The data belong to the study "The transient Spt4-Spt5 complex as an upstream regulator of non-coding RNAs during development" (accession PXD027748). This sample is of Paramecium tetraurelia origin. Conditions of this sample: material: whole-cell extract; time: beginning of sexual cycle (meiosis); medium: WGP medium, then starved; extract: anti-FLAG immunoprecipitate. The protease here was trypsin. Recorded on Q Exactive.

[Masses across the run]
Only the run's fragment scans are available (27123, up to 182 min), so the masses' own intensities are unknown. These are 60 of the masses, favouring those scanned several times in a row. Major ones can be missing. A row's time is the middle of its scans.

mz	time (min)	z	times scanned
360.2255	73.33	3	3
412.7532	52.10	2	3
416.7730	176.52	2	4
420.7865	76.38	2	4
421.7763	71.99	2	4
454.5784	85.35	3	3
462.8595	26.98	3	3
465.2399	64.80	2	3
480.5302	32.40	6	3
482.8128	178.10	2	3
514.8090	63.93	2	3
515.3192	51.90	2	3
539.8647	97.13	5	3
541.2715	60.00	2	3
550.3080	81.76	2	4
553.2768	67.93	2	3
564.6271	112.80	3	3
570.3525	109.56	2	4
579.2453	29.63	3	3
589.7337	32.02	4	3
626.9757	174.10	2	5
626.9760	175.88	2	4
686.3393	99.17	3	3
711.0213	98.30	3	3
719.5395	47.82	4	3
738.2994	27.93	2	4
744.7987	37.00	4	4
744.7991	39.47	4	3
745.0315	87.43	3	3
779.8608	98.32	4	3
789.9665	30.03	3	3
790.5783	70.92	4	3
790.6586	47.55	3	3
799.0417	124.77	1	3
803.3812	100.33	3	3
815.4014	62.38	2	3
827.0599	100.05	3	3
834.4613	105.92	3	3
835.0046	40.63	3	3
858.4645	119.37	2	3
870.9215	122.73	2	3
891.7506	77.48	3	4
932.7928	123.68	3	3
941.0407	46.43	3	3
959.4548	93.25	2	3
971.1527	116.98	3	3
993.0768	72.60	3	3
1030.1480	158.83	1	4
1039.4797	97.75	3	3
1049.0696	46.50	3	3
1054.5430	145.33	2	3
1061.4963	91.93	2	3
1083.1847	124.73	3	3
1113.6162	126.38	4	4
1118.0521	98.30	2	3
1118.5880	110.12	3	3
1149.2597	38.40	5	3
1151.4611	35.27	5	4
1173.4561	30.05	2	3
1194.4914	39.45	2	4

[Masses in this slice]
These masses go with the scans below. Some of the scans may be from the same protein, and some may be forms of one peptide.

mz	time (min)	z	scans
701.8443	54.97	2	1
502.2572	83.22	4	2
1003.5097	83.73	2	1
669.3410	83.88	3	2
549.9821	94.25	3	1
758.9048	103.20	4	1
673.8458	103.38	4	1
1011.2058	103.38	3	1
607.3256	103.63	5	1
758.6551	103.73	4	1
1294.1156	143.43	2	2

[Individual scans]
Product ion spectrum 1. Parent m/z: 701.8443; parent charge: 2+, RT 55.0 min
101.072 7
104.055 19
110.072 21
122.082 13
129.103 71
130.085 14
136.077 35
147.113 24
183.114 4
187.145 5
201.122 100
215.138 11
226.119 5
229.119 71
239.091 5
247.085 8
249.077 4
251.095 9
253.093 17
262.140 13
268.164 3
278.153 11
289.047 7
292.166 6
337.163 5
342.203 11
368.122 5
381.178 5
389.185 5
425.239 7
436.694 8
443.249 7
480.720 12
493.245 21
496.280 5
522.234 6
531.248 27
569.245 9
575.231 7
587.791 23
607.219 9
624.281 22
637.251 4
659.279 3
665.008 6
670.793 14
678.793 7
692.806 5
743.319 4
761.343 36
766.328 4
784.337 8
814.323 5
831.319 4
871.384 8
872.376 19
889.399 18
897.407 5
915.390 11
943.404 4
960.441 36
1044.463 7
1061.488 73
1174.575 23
Assignment: DIITAQHMSQMK [99%]
From: Adenosylhomocysteinase (GSPATT00004317001, A0BCF6)
Fragment matches: 147.113: y1; 278.153: y2; 493.245: y4; 624.281: y5; 761.343: y6; 381.178: y6(2+); 889.399: y7; 960.441: y8; 480.720: y8(2+); 1061.488: y9; 531.248: y9(2+); 1174.575: y10; 587.791: y10(2+); 229.119: b2; 342.203: b3; 443.249: b4; 129.103: y1-H2O; 130.085: y1-NH3; 389.185: y3-NH3; 871.384: y7-H2O; 872.376: y7-NH3; 436.694: y7-NH3(2+); 943.404: y8-NH3; 1044.463: y9-NH3; 425.239: b4-H2O; 496.280: b5-H2O; 201.122: a2; 187.145: int. IT-CO; 215.138: int. IT; 337.163: int. AQH; 101.072: Imm-Q; 104.055: Imm-M; 110.072: Imm-H

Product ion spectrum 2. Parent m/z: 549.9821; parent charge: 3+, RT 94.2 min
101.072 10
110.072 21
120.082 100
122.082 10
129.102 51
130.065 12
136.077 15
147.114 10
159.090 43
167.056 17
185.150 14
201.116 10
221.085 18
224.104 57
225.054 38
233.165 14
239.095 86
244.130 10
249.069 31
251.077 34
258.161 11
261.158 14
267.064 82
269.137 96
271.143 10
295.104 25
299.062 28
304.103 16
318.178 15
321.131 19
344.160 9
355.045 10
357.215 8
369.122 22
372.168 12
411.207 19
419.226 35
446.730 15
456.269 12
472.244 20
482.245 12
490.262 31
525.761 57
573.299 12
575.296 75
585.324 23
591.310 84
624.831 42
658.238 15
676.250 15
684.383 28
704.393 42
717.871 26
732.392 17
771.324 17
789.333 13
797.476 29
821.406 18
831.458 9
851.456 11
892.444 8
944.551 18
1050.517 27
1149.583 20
Assignment: VIKDIDIFITATGNK [99%]
From: Adenosylhomocysteinase (GSPATT00004317001, A0BCF6)
Fragment matches: 147.114: y1; 261.158: y2; 318.178: y3; 419.226: y4; 490.262: y5; 591.310: y6; 704.393: y7; 851.456: y8; 684.383: b6; 797.476: b7; 944.551: b8; 129.102: y1-H2O; 244.130: y2-NH3; 472.244: y5-H2O; 573.299: y6-H2O; 357.215: int. IKD; 120.082: Imm-F

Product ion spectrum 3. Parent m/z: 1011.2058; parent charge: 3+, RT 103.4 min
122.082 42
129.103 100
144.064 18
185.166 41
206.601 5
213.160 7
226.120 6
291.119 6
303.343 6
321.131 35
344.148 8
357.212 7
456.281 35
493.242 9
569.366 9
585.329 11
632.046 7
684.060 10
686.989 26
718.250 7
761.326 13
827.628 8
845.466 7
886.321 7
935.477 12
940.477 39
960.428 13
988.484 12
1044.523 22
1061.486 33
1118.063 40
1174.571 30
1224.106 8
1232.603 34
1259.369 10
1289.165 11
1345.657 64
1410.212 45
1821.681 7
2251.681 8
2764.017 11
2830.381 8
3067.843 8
Relative to scan 1, this peptide measures about 1628.92 Da heavier. Recurring here: scan 1's y4, y8, y9 and y10.
Assignment: VIKDIDIFITATGNKDIITAQHMSQMK [90%]
From: Adenosylhomocysteinase (GSPATT00004317001, A0BCF6)
Fragment matches: 493.242: y4; 960.428: y8; 1061.486: y9; 1174.571: y10; 1044.523: y19(2+); 1118.063: y20(2+); 1410.212: y25(2+); 940.477: y25(3+); 213.160: b2; 456.281: b4; 569.366: b5; 129.103: y1-H2O; 185.166: a2; 357.212: int. IKD

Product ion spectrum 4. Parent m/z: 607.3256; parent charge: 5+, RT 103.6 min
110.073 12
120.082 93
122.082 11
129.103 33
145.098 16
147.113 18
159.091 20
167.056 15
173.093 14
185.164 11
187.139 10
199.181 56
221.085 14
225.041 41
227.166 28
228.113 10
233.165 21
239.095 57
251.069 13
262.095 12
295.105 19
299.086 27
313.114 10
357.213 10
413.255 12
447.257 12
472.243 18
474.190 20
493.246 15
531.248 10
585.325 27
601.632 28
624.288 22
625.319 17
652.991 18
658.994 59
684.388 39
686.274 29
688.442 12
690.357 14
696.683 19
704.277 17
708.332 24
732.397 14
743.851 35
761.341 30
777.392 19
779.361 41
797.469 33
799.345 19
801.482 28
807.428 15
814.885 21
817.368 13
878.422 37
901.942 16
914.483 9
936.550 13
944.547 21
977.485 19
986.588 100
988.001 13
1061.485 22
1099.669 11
Assignment: VIKDIDIFITATGNKDIITAQHMSQMK as its M+1 isotope [90%]
From: Adenosylhomocysteinase (GSPATT00004317001, A0BCF6)
Fragment matches: 147.113: y1; 493.246: y4; 624.288: y5; 761.341: y6; 1061.485: y9; 531.248: y9(2+); 901.942: y16(2+); 601.632: y16(3+); 625.319: y17(3+); 988.001: y18(2+); 658.994: y18(3+); 696.683: y19(3+); 684.388: b6; 797.469: b7; 944.547: b8; 129.103: y1-H2O; 185.164: a2; 357.213: int. IKD; 472.243: int. KDID; 110.073: Imm-H; 120.082: Imm-F

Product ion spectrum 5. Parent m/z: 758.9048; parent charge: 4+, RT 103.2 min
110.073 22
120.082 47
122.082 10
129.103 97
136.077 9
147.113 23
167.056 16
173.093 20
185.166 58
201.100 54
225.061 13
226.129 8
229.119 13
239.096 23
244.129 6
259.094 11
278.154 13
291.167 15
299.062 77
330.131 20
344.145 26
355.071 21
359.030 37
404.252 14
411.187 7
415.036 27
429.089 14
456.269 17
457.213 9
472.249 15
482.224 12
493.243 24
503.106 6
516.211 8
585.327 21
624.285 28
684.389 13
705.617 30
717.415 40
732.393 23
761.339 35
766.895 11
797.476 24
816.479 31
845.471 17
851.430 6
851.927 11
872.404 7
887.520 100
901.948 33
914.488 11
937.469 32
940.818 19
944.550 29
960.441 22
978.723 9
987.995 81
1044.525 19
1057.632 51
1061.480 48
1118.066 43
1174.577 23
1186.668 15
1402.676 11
Assignment: VIKDIDIFITATGNKDIITAQHMSQMK as its M+1 isotope [99%]
From: Adenosylhomocysteinase (GSPATT00004317001, A0BCF6)
Fragment matches: 147.113: y1; 278.154: y2; 493.243: y4; 624.285: y5; 761.339: y6; 960.441: y8; 1061.480: y9; 1174.577: y10; 1402.676: y12; 851.430: y15(2+); 901.948: y16(2+); 937.469: y17(2+); 987.995: y18(2+); 1044.525: y19(2+); 1118.066: y20(2+); 705.617: y25(4+); 684.389: b6; 797.476: b7; 944.550: b8; 1057.632: b9; 129.103: y1-H2O; 185.166: a2; 173.093: int. TA; 229.119: int. DI; 244.129: int. KD; 344.145: int. DID; 110.073: Imm-H; 120.082: Imm-F; 851.927: y15(2+) M+1

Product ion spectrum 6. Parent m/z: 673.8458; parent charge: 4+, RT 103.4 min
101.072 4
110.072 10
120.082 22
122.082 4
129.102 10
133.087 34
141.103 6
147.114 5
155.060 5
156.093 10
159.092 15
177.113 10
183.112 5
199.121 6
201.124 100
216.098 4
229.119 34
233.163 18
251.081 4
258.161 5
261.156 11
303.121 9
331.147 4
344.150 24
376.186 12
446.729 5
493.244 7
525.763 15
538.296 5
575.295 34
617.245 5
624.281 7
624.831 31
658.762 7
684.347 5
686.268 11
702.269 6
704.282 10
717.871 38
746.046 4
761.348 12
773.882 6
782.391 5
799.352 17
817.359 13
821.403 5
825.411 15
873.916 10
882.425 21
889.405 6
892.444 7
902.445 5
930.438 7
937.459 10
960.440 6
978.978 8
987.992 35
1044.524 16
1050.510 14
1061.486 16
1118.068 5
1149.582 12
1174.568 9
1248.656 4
Assignment: DIDIFITATGNKDIITAQHMSQMK as its M+1 isotope [99%]
From: Adenosylhomocysteinase (GSPATT00004317001, A0BCF6)
Fragment matches: 147.114: y1; 493.244: y4; 624.281: y5; 761.348: y6; 889.405: y7; 960.440: y8; 1061.486: y9; 1174.568: y10; 937.459: y17(2+); 987.992: y18(2+); 1044.524: y19(2+); 1118.068: y20(2+); 229.119: b2; 344.150: b3; 129.102: y1-H2O; 978.978: y18-H2O(2+); 201.124: a2; 216.098: int. SQ; 376.186: int. DIF; 101.072: Imm-Q; 110.072: Imm-H; 120.082: Imm-F

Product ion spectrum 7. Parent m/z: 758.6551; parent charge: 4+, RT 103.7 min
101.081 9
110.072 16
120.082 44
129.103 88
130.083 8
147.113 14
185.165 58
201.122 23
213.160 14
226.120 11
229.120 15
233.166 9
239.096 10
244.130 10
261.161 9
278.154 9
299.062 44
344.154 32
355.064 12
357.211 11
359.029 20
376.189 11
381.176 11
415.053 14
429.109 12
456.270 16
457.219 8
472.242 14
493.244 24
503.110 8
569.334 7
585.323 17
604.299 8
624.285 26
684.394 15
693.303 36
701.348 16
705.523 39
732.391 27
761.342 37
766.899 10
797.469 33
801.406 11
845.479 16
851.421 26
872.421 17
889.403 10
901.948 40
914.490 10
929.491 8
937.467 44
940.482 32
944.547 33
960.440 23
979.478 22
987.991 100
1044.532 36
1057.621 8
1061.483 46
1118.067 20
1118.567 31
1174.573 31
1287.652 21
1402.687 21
Same neutral mass as scan 3, at another charge and at about the same time. Recurring here: that scan's b2, y4, y8, y9, y10, y19(2+), y20(2+) and y25(3+).
Assignment: VIKDIDIFITATGNKDIITAQHMSQMK [99%]
From: Adenosylhomocysteinase (GSPATT00004317001, A0BCF6)
Fragment matches: 147.113: y1; 278.154: y2; 493.244: y4; 624.285: y5; 761.342: y6; 381.176: y6(2+); 889.403: y7; 960.440: y8; 1061.483: y9; 1174.573: y10; 1287.652: y11; 1402.687: y12; 851.421: y15(2+); 901.948: y16(2+); 937.467: y17(2+); 987.991: y18(2+); 1044.532: y19(2+); 1118.067: y20(2+); 940.482: y25(3+); 213.160: b2; 684.394: b6; 944.547: b8; 1057.621: b9; 129.103: y1-H2O; 979.478: y18-NH3(2+); 185.165: a2; 201.122: int. DI-CO; 229.120: int. DI; 233.166: int. IF-CO; 244.130: int. KD; 261.161: int. IF; 344.154: int. ATGN; 357.211: int. IKD; 376.189: int. DIF; 472.242: int. KDID; 110.072: Imm-H; 120.082: Imm-F; 1118.567: y20(2+) M+1

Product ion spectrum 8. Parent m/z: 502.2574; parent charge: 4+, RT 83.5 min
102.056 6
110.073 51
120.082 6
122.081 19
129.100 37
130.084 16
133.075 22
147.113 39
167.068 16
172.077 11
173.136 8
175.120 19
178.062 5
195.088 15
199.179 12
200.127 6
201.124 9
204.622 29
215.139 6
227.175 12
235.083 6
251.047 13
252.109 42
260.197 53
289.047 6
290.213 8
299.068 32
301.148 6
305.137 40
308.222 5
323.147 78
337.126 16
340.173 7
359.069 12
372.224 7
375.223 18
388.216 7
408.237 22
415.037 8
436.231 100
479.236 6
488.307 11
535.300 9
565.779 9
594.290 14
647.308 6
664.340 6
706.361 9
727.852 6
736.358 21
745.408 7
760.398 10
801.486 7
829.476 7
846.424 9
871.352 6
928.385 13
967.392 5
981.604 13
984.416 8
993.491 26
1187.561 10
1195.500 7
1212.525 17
Assignment: HNAIVGNIGHFDNEIDIK [99%]
From: Adenosylhomocysteinase (GSPATT00004317001, A0BCF6)
Fragment matches: 147.113: y1; 260.197: y2; 375.223: y3; 488.307: y4; 846.424: y7; 993.491: y8; 565.779: y9(2+); 1187.561: y10; 594.290: y10(2+); 736.358: y13(2+); 252.109: b2; 323.147: b3; 436.231: b4; 535.300: b5; 706.361: b7; 130.084: y1-NH3; 727.852: y13-NH3(2+); 235.083: b2-NH3; 305.137: b3-H2O; 408.237: a4; 195.088: int. GH; 102.056: Imm-E; 110.073: Imm-H; 120.082: Imm-F

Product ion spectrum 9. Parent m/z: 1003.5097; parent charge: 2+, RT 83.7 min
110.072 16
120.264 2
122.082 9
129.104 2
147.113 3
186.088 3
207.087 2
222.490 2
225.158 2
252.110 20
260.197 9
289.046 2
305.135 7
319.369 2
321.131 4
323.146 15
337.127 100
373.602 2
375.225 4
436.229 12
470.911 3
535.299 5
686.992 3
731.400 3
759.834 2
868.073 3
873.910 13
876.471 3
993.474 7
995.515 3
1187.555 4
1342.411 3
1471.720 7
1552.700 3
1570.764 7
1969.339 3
Same neutral mass as scan 8, in a different charge state and at about the same time. Recurring here: that scan's b3, b4, b5, y1, y2, y3, y8 and y10.
Assignment: HNAIVGNIGHFDNEIDIK [99%]
From: Adenosylhomocysteinase (GSPATT00004317001, A0BCF6)
Fragment matches: 147.113: y1; 260.197: y2; 375.225: y3; 731.400: y6; 993.474: y8; 1187.555: y10; 1471.720: y13; 1570.764: y14; 252.110: b2; 323.146: b3; 436.229: b4; 535.299: b5; 876.471: b9; 873.910: b16(2+); 129.104: y1-H2O; 305.135: b3-H2O; 995.515: b10-H2O; 186.088: int. NA; 110.072: Imm-H

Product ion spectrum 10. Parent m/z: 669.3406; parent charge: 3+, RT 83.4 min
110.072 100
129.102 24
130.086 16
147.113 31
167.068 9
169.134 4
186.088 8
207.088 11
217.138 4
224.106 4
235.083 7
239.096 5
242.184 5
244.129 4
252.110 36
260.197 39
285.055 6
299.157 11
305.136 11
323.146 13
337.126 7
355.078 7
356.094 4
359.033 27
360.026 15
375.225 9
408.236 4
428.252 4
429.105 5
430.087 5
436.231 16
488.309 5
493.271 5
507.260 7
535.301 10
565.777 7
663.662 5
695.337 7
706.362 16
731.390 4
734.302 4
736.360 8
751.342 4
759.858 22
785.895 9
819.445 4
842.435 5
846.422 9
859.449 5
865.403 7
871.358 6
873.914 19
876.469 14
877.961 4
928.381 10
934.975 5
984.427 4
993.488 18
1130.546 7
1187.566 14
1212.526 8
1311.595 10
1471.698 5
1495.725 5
Same neutral mass as scan 8, at another charge and at about the same time. Shared peaks include scan 8's y2, y3, y4, y7, y8, y9(2+), y10 and y13(2+).
Assignment: HNAIVGNIGHFDNEIDIK [99%]
From: Adenosylhomocysteinase (GSPATT00004317001, A0BCF6)
Fragment matches: 147.113: y1; 260.197: y2; 375.225: y3; 488.309: y4; 731.390: y6; 846.422: y7; 993.488: y8; 1130.546: y9; 565.777: y9(2+); 1187.566: y10; 736.360: y13(2+); 785.895: y14(2+); 842.435: y15(2+); 877.961: y16(2+); 934.975: y17(2+); 252.110: b2; 323.146: b3; 436.231: b4; 535.301: b5; 706.362: b7; 819.445: b8; 876.469: b9; 507.260: b10(2+); 695.337: b13(2+); 759.858: b14(2+); 873.914: b16(2+); 129.102: y1-H2O; 130.086: y1-NH3; 242.184: y2-H2O; 235.083: b2-NH3; 305.136: b3-H2O; 859.449: b9-NH3; 751.342: b14-NH3(2+); 865.403: b16-NH3(2+); 408.236: a4; 663.662: prec-NH3(3+); 186.088: int. NA; 110.072: Imm-H

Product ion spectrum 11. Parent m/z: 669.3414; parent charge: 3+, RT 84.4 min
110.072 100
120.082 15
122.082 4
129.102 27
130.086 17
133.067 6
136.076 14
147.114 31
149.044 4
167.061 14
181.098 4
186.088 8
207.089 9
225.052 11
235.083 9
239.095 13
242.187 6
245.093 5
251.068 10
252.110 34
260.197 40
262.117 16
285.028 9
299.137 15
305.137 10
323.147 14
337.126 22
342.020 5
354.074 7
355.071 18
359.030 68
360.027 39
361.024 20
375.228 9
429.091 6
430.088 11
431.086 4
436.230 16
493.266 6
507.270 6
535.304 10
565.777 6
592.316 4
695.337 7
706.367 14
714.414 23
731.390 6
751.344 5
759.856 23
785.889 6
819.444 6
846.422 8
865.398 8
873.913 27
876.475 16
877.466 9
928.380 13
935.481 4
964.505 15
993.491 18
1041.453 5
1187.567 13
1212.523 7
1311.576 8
The same neutral mass as scan 8, in a different charge state. Shared peaks include scan 8's b7, y1, y2, y3, y7, y8, y9(2+) and y10.
Assignment: HNAIVGNIGHFDNEIDIK [99%]
From: Adenosylhomocysteinase (GSPATT00004317001, A0BCF6)
Fragment matches: 147.114: y1; 260.197: y2; 375.228: y3; 731.390: y6; 846.422: y7; 993.491: y8; 565.777: y9(2+); 1187.567: y10; 785.889: y14(2+); 252.110: b2; 323.147: b3; 436.230: b4; 535.304: b5; 592.316: b6; 706.367: b7; 819.444: b8; 876.475: b9; 507.270: b10(2+); 695.337: b13(2+); 759.856: b14(2+); 873.913: b16(2+); 129.102: y1-H2O; 130.086: y1-NH3; 242.187: y2-H2O; 235.083: b2-NH3; 305.137: b3-H2O; 751.344: b14-NH3(2+); 865.398: b16-NH3(2+); 186.088: int. NA; 110.072: Imm-H; 120.082: Imm-F

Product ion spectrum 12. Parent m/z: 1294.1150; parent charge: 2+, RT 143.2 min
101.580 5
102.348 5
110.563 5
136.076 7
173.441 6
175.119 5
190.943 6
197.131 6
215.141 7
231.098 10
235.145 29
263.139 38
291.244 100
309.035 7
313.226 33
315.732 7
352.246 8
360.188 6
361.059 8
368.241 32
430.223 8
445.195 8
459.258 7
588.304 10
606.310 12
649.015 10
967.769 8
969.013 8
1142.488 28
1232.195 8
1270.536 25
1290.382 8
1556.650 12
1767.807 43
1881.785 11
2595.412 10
Assignment: VYITEVDPICALQGCMEGYEVVR [90%]
From: Adenosylhomocysteinase (GSPATT00004317001, A0BCF6)
Fragment matches: 175.119: y1; 1142.488: y10; 1270.536: y11; 1767.807: y16; 263.139: b2; 606.310: b5; 459.258: b4-H2O; 588.304: b5-H2O; 235.145: a2; 136.076: Imm-Y

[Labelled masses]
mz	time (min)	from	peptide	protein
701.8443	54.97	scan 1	DIITAQHMSQMK	Adenosylhomocysteinase (A0BCF6)
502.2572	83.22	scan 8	HNAIVGNIGHFDNEIDIK	Adenosylhomocysteinase (A0BCF6)
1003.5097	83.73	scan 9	HNAIVGNIGHFDNEIDIK	Adenosylhomocysteinase (A0BCF6)
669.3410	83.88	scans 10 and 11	HNAIVGNIGHFDNEIDIK	Adenosylhomocysteinase (A0BCF6)
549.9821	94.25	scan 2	VIKDIDIFITATGNK	Adenosylhomocysteinase (A0BCF6)
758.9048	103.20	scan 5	VIKDIDIFITATGNKDIITAQHMSQMK as its M+1 isotope	Adenosylhomocysteinase (A0BCF6)
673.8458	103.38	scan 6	DIDIFITATGNKDIITAQHMSQMK as its M+1 isotope	Adenosylhomocysteinase (A0BCF6)
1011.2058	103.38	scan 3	VIKDIDIFITATGNKDIITAQHMSQMK	Adenosylhomocysteinase (A0BCF6)
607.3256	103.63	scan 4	VIKDIDIFITATGNKDIITAQHMSQMK as its M+1 isotope	Adenosylhomocysteinase (A0BCF6)
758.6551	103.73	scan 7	VIKDIDIFITATGNKDIITAQHMSQMK	Adenosylhomocysteinase (A0BCF6)
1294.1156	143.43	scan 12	VYITEVDPICALQGCMEGYEVVR	Adenosylhomocysteinase (A0BCF6)

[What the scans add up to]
- Scans 1, 2, 3, 4, 5, 6, 7, 8, 9, 10, 11 and 12: 6 peptides of Adenosylhomocysteinase (GSPATT00004317001, A0BCF6). These scans cover residues 281-303 and 307-351 of its 477 residues.